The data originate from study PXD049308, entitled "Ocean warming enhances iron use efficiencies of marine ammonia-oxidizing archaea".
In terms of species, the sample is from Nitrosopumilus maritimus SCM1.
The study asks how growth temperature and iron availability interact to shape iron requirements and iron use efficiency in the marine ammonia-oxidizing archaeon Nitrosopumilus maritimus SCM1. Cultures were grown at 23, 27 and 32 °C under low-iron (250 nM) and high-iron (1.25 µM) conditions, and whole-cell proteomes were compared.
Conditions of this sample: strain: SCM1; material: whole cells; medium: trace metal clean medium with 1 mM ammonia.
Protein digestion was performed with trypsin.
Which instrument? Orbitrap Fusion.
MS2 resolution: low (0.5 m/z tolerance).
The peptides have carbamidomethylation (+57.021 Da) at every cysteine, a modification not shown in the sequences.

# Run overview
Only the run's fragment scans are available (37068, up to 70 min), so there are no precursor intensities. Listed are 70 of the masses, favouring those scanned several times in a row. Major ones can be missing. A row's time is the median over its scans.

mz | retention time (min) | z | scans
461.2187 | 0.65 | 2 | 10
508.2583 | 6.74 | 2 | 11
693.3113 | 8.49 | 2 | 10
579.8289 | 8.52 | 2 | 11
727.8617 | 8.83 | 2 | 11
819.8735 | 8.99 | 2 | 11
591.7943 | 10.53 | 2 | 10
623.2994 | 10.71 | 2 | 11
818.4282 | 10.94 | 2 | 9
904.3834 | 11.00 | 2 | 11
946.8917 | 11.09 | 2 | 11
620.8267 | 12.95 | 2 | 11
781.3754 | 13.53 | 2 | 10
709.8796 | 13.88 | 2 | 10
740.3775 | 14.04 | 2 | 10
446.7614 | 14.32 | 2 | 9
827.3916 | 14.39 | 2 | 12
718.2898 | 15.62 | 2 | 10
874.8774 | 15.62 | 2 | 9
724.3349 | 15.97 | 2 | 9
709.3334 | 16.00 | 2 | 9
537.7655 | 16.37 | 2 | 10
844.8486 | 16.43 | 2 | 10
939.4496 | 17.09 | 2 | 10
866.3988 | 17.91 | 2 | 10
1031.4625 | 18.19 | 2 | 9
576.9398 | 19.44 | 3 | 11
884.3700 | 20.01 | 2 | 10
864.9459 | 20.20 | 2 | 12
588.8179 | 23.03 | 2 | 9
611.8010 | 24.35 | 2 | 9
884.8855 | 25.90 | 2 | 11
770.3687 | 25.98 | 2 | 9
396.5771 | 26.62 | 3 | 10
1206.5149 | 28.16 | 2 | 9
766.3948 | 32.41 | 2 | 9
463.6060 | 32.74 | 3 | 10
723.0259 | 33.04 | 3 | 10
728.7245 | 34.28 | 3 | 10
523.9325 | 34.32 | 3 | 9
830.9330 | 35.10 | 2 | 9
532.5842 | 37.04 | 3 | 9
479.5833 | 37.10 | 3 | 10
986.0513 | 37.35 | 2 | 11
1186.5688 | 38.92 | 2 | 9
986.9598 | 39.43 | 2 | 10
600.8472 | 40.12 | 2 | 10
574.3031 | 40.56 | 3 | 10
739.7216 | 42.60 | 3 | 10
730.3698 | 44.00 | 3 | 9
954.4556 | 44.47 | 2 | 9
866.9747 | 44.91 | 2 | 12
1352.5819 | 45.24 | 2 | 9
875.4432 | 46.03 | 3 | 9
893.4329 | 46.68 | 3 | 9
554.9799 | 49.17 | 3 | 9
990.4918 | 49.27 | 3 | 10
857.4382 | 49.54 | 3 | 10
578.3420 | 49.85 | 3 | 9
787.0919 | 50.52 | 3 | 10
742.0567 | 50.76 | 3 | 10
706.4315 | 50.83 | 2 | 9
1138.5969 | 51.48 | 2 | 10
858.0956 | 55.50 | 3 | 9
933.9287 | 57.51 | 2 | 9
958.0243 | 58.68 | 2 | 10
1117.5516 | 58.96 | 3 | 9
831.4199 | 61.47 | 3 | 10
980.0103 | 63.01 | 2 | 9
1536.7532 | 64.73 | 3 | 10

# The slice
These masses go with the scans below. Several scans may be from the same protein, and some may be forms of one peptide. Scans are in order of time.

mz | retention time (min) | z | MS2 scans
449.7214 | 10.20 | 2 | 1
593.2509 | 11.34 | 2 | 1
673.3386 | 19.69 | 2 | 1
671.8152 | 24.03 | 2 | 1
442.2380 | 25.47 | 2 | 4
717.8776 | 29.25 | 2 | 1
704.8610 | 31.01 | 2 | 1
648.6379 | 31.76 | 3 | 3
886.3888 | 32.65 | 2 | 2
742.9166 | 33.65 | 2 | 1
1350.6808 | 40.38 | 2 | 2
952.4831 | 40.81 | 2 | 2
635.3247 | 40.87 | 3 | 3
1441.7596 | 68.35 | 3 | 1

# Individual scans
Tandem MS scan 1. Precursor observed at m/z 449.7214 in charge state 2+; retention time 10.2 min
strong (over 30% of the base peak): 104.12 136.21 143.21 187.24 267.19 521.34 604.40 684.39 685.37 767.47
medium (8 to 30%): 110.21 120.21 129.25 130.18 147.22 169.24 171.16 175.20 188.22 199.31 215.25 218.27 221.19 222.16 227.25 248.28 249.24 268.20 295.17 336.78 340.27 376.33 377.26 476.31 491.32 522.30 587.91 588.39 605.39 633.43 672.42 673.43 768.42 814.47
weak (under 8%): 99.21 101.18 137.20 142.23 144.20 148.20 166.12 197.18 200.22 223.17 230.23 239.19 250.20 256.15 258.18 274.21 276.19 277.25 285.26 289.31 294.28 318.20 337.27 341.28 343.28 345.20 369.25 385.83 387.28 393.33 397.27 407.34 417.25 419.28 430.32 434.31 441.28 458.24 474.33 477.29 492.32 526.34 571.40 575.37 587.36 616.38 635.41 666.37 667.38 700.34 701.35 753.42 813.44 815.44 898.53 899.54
First choice: MYLDSAAK, probability 0.99
Fragment matches: 129.25 is y1-H2O; 136.21 is Imm-Y; 147.22 is y1; 218.27 is y2; 267.19 is a2; 289.31 is y3; 295.17 is b2; 376.33 is y4; 377.26 is y4 isotope; 474.33 is y5-NH3; 491.32 is y5; 492.32 is y5 isotope; 587.36 is y6-NH3; 604.40 is y6; 605.39 is y6 isotope; 767.47 is y7; 768.42 is y7 isotope

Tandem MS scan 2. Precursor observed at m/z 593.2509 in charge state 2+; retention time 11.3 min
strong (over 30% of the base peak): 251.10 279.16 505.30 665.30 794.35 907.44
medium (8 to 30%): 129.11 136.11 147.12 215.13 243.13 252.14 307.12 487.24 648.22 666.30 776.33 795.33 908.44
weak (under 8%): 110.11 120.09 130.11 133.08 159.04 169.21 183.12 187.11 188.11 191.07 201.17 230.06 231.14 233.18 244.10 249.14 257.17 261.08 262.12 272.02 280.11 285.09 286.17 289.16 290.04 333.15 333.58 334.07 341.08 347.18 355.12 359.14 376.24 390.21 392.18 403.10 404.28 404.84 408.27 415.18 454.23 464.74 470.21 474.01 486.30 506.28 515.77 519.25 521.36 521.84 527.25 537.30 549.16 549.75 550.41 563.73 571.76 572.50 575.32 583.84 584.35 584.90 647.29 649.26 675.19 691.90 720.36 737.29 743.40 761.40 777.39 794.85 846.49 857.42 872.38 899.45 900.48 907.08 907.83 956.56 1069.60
First choice: DYLECPTCK, probability 0.99
Fragment matches: 129.11 is y1-H2O; 136.11 is Imm-Y; 147.12 is y1; 251.10 is a2; 261.08 is b2-H2O; 279.16 is b2; 289.16 is y2-H2O; 307.12 is y2; 390.21 is y3-H2O; 392.18 is b3; 408.27 is y3; 487.24 is y4-H2O; 505.30 is y4; 506.28 is y4 isotope; 647.29 is y5-H2O; 648.22 is y5-NH3; 649.26 is y5-NH3 isotope; 665.30 is y5; 666.30 is y5 isotope; 776.33 is y6-H2O; 794.35 is y6; 907.44 is y7

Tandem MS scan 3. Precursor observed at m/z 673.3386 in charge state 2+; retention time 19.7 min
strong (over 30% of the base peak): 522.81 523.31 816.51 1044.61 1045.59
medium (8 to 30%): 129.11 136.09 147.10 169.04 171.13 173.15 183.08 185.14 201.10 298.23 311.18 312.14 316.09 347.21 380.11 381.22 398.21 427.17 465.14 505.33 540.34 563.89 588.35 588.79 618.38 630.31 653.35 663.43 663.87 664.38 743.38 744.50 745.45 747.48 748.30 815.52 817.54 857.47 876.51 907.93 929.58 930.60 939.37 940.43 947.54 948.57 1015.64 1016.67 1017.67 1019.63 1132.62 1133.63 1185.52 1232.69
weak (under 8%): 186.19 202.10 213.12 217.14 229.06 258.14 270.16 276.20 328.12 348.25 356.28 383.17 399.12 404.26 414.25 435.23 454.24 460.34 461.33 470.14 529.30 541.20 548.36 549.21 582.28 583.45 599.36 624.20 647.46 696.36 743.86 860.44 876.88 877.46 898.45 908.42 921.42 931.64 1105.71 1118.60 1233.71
First choice: IGMPAEEITQEK, probability 0.99
Fragment matches: 129.11 is y1-H2O; 147.10 is y1; 171.13 is b2; 258.14 is y2-H2O; 276.20 is y2; 404.26 is y3; 505.33 is y4; 522.81 is y9(2+); 588.35 is y10(2+); 599.36 is b6; 618.38 is y5; 747.48 is y6; 748.30 is y6 isotope; 876.51 is y7; 947.54 is y8; 948.57 is y8 isotope; 1044.61 is y9; 1045.59 is y9 isotope; 1232.69 is y11; 1233.71 is y11 isotope

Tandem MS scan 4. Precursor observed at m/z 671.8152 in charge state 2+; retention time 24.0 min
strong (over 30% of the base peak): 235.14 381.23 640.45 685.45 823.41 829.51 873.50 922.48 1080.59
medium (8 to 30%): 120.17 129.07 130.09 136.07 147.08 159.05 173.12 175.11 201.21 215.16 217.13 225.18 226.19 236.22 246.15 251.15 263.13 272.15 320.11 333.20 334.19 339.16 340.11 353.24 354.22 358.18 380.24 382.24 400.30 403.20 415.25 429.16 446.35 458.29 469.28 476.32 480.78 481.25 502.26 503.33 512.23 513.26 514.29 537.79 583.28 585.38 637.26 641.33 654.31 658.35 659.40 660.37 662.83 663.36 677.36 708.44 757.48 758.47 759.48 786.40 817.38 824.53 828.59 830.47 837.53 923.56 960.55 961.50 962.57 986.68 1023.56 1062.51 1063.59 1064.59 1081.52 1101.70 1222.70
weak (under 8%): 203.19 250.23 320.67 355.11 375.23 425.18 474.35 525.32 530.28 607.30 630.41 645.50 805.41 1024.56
First choice: DFGTVDTMTEVK, probability 0.99
Fragment matches: 120.17 is Imm-F; 147.08 is y1; 235.14 is a2; 246.15 is y2; 263.13 is b2; 320.11 is b3; 358.18 is y3-NH3; 375.23 is y3; 403.20 is b4-H2O; 458.29 is y4-H2O; 476.32 is y4; 502.26 is b5-H2O; 512.23 is y9(2+); 607.30 is y5; 662.83 is parent-H2O(2+); 708.44 is y6; 805.41 is y7-H2O; 823.41 is y7; 824.53 is y7 isotope; 922.48 is y8; 923.56 is y8 isotope; 1023.56 is y9; 1024.56 is y9 isotope; 1062.51 is y10-H2O; 1080.59 is y10; 1081.52 is y10 isotope

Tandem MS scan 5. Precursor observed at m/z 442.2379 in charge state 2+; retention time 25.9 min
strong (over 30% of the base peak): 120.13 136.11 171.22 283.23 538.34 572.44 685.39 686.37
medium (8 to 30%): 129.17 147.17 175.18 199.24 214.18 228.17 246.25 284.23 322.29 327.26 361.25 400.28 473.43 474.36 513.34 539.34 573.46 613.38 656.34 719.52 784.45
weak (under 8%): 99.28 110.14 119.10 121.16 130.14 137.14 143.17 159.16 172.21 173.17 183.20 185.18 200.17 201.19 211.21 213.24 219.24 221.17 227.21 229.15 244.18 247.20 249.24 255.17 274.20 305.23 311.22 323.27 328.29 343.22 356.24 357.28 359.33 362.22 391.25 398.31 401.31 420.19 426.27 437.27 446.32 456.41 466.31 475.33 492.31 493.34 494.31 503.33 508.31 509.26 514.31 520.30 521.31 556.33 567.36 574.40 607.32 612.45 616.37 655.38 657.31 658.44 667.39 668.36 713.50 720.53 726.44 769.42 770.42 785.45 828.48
First choice: VVFTDRF, probability 0.99
Fragment matches: 120.13 is Imm-F; 171.22 is a2; 199.24 is b2; 305.23 is y2-NH3; 322.29 is y2; 437.27 is y3; 520.30 is y4-H2O; 538.34 is y4; 539.34 is y4 isotope; 667.39 is y5-H2O; 685.39 is y5; 686.37 is y5 isotope; 784.45 is y6; 785.45 is y6 isotope

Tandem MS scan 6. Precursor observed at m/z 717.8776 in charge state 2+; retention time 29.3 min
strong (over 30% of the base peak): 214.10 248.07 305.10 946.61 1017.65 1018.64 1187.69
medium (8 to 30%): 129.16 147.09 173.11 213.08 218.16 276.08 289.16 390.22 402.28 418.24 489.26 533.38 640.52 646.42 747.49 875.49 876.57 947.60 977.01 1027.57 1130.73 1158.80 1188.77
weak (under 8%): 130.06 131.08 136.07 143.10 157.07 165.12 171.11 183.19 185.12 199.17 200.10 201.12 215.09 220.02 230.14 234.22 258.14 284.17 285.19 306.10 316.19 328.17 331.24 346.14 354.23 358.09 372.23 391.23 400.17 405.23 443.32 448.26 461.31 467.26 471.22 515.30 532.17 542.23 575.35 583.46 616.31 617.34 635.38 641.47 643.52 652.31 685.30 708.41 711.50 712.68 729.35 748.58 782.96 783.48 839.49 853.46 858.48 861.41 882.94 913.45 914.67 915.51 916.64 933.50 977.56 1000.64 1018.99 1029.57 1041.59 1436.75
First choice: SCGIAAQTIMLAAK, probability 0.99
Fragment matches: 129.16 is y1-H2O; 147.09 is y1; 201.12 is y2-NH3; 218.16 is y2; 220.02 is a2; 230.14 is b2-H2O; 248.07 is b2; 289.16 is y3; 305.10 is b3; 390.22 is a4; 400.17 is b4-H2O; 402.28 is y4; 418.24 is b4; 461.31 is a5; 471.22 is b5-H2O; 489.26 is b5; 515.30 is y5-H2O; 533.38 is y5; 542.23 is b6-H2O; 646.42 is y6; 729.35 is y7-H2O; 747.49 is y7; 748.58 is y7 isotope; 858.48 is y8-NH3; 875.49 is y8; 876.57 is y8 isotope; 946.61 is y9; 947.60 is y9 isotope; 1000.64 is y10-NH3; 1017.65 is y10; 1018.64 is y10 isotope; 1130.73 is y11; 1187.69 is y12; 1188.77 is y12 isotope

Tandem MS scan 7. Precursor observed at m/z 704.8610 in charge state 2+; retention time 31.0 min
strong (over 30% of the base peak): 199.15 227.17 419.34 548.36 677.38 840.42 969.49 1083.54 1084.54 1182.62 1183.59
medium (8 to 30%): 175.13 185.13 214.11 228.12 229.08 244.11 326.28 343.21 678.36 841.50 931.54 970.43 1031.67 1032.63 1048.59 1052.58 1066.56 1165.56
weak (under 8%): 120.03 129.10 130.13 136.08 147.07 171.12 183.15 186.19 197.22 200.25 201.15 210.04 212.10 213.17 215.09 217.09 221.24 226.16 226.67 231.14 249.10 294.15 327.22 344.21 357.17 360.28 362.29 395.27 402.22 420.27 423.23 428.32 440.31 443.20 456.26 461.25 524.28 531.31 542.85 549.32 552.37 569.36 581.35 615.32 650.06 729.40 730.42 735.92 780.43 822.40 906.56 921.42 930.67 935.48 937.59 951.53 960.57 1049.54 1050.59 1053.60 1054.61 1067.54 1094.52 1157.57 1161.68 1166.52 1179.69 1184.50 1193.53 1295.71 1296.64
First choice: LLVNEYEEPFR, probability 0.99
Fragment matches: 136.08 is Imm-Y; 175.13 is y1; 199.15 is a2; 227.17 is b2; 326.28 is b3; 402.22 is y3-NH3; 419.34 is y3; 420.27 is y3 isotope; 423.23 is b4-NH3; 440.31 is b4; 531.31 is y4-NH3; 548.36 is y4; 549.32 is y4 isotope; 552.37 is b5-NH3; 569.36 is b5; 677.38 is y5; 678.36 is y5 isotope; 822.40 is y6-H2O; 840.42 is y6; 841.50 is y6 isotope; 951.53 is y7-H2O; 969.49 is y7; 970.43 is y7 isotope; 1066.56 is y8-NH3; 1067.54 is y8-NH3 isotope; 1083.54 is y8; 1084.54 is y8 isotope; 1165.56 is y9-NH3; 1166.52 is y9-NH3 isotope; 1182.62 is y9; 1183.59 is y9 isotope; 1295.71 is y10; 1296.64 is y10 isotope

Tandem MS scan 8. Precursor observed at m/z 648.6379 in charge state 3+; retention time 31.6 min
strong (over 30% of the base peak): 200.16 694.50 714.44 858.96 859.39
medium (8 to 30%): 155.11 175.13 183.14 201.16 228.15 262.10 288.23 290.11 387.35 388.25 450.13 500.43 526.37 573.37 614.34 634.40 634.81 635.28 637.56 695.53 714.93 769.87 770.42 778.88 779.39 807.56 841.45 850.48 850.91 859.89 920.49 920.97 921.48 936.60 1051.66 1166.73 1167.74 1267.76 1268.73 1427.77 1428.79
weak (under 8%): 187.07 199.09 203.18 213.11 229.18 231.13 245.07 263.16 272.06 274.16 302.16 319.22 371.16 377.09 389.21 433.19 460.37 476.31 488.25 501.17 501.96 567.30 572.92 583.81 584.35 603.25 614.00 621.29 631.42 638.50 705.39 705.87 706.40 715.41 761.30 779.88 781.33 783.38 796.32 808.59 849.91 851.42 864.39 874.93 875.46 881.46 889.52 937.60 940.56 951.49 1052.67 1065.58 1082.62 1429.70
First choice: NLCECTDDELGHLVIR, probability 0.99
Fragment matches: 175.13 is y1; 200.16 is a2; 228.15 is b2; 288.23 is y2; 371.16 is b3-NH3; 387.35 is y3; 500.43 is y4; 526.37 is y9(2+); 573.37 is y14(3+); 583.81 is y10(2+); 634.40 is y11(2+); 637.56 is y5; 638.50 is y5 isotope; 694.50 is y6; 695.53 is y6 isotope; 714.44 is y12(2+); 761.30 is b6-NH3; 778.88 is y13(2+); 807.56 is y7; 808.59 is y7 isotope; 858.96 is y14(2+); 875.46 is b7-H2O; 936.60 is y8; 937.60 is y8 isotope; 1051.66 is y9; 1052.67 is y9 isotope; 1166.73 is y10; 1167.74 is y10 isotope; 1267.76 is y11; 1268.73 is y11 isotope; 1427.77 is y12; 1428.79 is y12 isotope

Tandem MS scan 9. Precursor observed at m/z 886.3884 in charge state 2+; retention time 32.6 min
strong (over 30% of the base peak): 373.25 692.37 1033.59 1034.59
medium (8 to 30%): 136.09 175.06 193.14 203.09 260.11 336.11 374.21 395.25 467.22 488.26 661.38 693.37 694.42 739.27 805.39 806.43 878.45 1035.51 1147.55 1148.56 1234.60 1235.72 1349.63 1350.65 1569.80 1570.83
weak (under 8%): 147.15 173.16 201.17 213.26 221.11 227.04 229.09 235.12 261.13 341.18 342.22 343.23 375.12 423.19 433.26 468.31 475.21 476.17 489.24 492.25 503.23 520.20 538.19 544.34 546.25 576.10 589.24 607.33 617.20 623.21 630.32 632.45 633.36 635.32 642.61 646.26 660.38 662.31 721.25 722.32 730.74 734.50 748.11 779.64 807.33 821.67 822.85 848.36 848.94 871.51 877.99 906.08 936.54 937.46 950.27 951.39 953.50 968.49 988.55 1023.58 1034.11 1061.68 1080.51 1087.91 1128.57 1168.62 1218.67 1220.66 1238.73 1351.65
First choice: AMGYDSNPMIGFDPEK, probability 0.99
Fragment matches: 136.09 is Imm-Y; 147.15 is y1; 175.06 is a2; 203.09 is b2; 260.11 is b3; 373.25 is y3; 374.21 is y3 isotope; 395.25 is a4; 423.19 is b4; 488.26 is y4; 489.24 is y4 isotope; 520.20 is b5-H2O; 538.19 is b5; 607.33 is b6-H2O; 635.32 is y5; 692.37 is y6; 693.37 is y6 isotope; 721.25 is b7-H2O; 722.32 is b7-NH3; 739.27 is b7; 805.39 is y7; 806.43 is y7 isotope; 936.54 is y8; 950.27 is b9-NH3; 1033.59 is y9; 1080.51 is b10; 1147.55 is y10; 1148.56 is y10 isotope; 1234.60 is y11; 1235.72 is y11 isotope; 1349.63 is y12; 1569.80 is y14; 1570.83 is y14 isotope

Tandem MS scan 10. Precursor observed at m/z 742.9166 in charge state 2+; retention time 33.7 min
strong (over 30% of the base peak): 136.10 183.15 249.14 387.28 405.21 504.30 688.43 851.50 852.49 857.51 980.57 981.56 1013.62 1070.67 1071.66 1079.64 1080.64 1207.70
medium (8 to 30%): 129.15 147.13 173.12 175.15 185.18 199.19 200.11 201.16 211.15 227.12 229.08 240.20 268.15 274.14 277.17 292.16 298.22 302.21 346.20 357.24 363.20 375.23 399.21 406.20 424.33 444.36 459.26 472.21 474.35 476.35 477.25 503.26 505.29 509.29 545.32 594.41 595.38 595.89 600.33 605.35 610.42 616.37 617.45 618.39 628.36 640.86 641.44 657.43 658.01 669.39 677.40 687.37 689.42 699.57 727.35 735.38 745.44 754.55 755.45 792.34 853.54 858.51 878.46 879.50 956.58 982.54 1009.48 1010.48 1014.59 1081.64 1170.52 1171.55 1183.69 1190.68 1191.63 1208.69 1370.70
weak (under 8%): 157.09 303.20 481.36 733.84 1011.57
First choice: FGPIGGVLGAAAGAGAAK, probability 0.99
Fragment matches: 129.15 is y1-H2O; 147.13 is y1; 201.16 is y2-NH3; 274.14 is a3; 302.21 is b3; 346.20 is y4; 387.28 is a4; 399.21 is y5-H2O; 444.36 is a5; 472.21 is b5; 474.35 is y6; 545.32 is y7; 600.33 is a7; 610.42 is b7-H2O; 616.37 is y8; 628.36 is b7; 640.86 is y16(2+); 669.39 is y17(2+) or y9-H2O; 687.37 is y9; 733.84 is parent-H2O(2+); 851.50 is b10-H2O; 852.49 is b10-H2O isotope; 857.51 is y11; 858.51 is y11 isotope; 956.58 is y12; 1013.62 is y13; 1014.59 is y13 isotope; 1070.67 is y14; 1071.66 is y14 isotope; 1183.69 is y15

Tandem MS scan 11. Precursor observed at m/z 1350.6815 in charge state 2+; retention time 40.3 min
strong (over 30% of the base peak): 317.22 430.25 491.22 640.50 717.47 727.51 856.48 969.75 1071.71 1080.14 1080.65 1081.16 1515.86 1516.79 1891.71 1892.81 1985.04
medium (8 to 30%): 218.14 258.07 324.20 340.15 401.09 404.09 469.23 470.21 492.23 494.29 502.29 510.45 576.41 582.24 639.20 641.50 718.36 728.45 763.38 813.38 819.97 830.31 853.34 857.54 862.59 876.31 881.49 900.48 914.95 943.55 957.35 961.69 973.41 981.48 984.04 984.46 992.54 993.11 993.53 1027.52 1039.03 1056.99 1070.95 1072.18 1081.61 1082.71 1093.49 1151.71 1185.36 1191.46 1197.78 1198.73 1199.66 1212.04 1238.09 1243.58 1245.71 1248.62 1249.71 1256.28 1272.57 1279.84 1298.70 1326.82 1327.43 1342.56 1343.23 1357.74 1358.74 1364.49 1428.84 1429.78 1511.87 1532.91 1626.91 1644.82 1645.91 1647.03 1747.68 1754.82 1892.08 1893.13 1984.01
First choice: IISSSNDPNQESACDLLESPILVAK, probability 0.99
Fragment matches: 218.14 is y2; 317.22 is y3; 430.25 is y4; 640.50 is y6; 641.50 is y6 isotope; 717.47 is b7; 718.36 is b7 isotope; 727.51 is y7; 728.45 is y7 isotope; 856.48 is y8; 857.54 is y8 isotope; 900.48 is a9; 969.75 is y9; 992.54 is y18(2+); 1082.71 is y10; 1197.78 is y11; 1272.57 is b12; 1357.74 is y12; 1358.74 is y12 isotope; 1428.84 is y13; 1429.78 is y13 isotope; 1515.86 is y14; 1516.79 is y14 isotope; 1626.91 is y15-H2O; 1644.82 is y15; 1645.91 is y15 isotope; 1984.01 is y18

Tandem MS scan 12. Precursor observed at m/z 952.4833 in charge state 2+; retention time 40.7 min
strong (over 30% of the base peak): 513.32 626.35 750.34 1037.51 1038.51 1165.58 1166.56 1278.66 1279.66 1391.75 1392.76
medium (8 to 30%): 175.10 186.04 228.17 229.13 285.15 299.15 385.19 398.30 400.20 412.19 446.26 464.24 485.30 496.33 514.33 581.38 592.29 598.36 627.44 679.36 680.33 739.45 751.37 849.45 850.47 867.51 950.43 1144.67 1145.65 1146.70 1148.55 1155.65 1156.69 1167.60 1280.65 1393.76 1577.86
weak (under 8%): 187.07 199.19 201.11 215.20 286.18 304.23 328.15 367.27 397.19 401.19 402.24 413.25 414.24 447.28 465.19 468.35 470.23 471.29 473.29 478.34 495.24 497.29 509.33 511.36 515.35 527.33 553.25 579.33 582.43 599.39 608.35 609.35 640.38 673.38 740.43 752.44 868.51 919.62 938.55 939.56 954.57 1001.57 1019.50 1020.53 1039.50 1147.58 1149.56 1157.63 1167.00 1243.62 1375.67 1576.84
First choice: IDVGQIIQSTVASQCER, probability 0.99
Fragment matches: 175.10 is y1; 201.11 is a2; 229.13 is b2; 304.23 is y2; 328.15 is b3; 367.27 is b4-H2O; 385.19 is b4; 446.26 is y3-H2O; 464.24 is y3; 485.30 is a5; 495.24 is b5-H2O; 496.33 is b5-NH3; 513.32 is b5; 514.33 is b5 isotope; 592.29 is y4; 598.36 is a6; 608.35 is b6-H2O; 609.35 is b6-NH3; 626.35 is b6; 627.44 is b6 isotope; 679.36 is y5; 680.33 is y5 isotope; 739.45 is b7; 740.43 is b7 isotope; 750.34 is y6; 751.37 is y6 isotope; 849.45 is y7; 867.51 is b8; 868.51 is b8 isotope; 950.43 is y8; 954.57 is b9; 1019.50 is y9-H2O; 1020.53 is y9-NH3; 1037.51 is y9; 1038.51 is y9 isotope; 1148.55 is y10-NH3; 1149.56 is y10-NH3 isotope; 1165.58 is y10; 1166.56 is y10 isotope; 1278.66 is y11; 1279.66 is y11 isotope; 1391.75 is y12; 1392.76 is y12 isotope; 1576.84 is y14

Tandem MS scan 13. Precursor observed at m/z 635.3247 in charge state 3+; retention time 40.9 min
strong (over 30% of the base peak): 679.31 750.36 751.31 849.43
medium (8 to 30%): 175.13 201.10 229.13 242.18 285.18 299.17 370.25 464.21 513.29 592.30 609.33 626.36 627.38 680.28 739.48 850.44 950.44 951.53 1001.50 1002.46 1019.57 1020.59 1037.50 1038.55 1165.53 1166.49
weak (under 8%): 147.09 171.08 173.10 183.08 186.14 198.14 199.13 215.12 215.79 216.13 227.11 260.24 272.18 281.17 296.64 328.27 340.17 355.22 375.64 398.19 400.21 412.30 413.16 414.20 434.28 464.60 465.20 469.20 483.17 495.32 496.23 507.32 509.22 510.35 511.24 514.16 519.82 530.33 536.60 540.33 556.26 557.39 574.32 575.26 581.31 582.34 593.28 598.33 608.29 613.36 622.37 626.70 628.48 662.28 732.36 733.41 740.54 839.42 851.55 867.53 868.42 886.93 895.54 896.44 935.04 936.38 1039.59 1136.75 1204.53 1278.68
Same neutral mass as scan 12, at another charge and at about the same time. Recurring here: that scan's y4, y5, y6, y7, y8, y9, y10 and y11.
First choice: IDVGQIIQSTVASQCER, probability 0.99
Fragment matches: 175.13 is y1; 201.10 is a2; 229.13 is b2; 328.27 is b3; 370.25 is b7(2+); 434.28 is b8(2+); 464.21 is y3; 495.32 is b5-H2O; 496.23 is b5-NH3; 513.29 is b5; 514.16 is b5 isotope; 592.30 is y4; 593.28 is y4 isotope; 609.33 is b6-NH3; 613.36 is b12(2+); 626.36 is b6; 662.28 is y5-NH3; 679.31 is y5; 680.28 is y5 isotope; 732.36 is y6-H2O; 739.48 is b7; 740.54 is b7 isotope; 750.36 is y6; 751.31 is y6 isotope; 849.43 is y7; 850.44 is y7 isotope; 867.53 is b8; 950.44 is y8; 951.53 is y8 isotope; 1037.50 is y9; 1038.55 is y9 isotope; 1165.53 is y10; 1166.49 is y10 isotope; 1278.68 is y11

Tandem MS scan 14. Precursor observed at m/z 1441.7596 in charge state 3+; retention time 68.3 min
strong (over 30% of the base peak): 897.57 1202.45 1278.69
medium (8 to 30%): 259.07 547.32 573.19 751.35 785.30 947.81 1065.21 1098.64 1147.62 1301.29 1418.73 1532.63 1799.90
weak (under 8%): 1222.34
First choice: LQNTSDRILRFFVITFAM[Oxidation]LACSTLVGLSSAYAADVQVTK, probability 0.60
Fragment matches: 1222.34 is y33(3+); 1301.29 is b22(2+)

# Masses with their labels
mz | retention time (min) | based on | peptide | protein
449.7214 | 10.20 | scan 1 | MYLDSAAK | Uncharacterized protein (A9A5Q5)
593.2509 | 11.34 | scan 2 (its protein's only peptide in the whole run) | DYLECPTCK | Translation initiation factor 2 subunit beta (A9A3P6) (rests on one peptide)
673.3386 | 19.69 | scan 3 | IGMPAEEITQEK | Porphyromonas-type peptidyl-arginine deiminase (A9A494)
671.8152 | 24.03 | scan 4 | DFGTVDTMTEVK | Porphyromonas-type peptidyl-arginine deiminase (A9A494)
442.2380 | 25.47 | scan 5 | VVFTDRF | Nitroreductase (A9A2R5)
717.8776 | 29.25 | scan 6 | SCGIAAQTIMLAAK | Nitroreductase (A9A2R5)
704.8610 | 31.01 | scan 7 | LLVNEYEEPFR | Porphyromonas-type peptidyl-arginine deiminase (A9A494)
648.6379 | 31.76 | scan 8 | NLCECTDDELGHLVIR | Uncharacterized protein (A9A5Q5)
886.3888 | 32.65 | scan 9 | AMGYDSNPMIGFDPEK | Nitroreductase (A9A2R5)
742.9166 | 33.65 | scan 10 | FGPIGGVLGAAAGAGAAK | Uncharacterized protein (A9A5Q5)
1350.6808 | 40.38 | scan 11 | IISSSNDPNQESACDLLESPILVAK | Acyl-CoA hydrolase (A9A247)
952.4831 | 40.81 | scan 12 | IDVGQIIQSTVASQCER | Uncharacterized protein (A9A5Q5)
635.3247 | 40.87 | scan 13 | IDVGQIIQSTVASQCER | Uncharacterized protein (A9A5Q5)
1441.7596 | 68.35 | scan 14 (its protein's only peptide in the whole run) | LQNTSDRILRFFVITFAM[Oxidation]LACSTLVGLSSAYAADVQVTK (uncertain) | PEFG-CTERM sorting domain-containing protein (A9A5U5), if the peptide is right (rests on one peptide)

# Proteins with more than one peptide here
- Scans 1, 8, 10, 12 and 13: 4 peptides of Uncharacterized protein (Nmar_1164, A9A5Q5). These scans cover residues 1-8, 13-29, 109-126 and 133-148 of its 158 residues.
- Scans 3, 4 and 7: 3 peptides of Porphyromonas-type peptidyl-arginine deiminase (Nmar_0687, A9A494). These scans cover residues 85-96, 197-208 and 316-326 of its 432 residues.
- Scans 5, 6 and 9: 3 peptides of Nitroreductase (Nmar_1696, A9A2R5). These scans cover residues 140-169 and 207-213 of its 213 residues.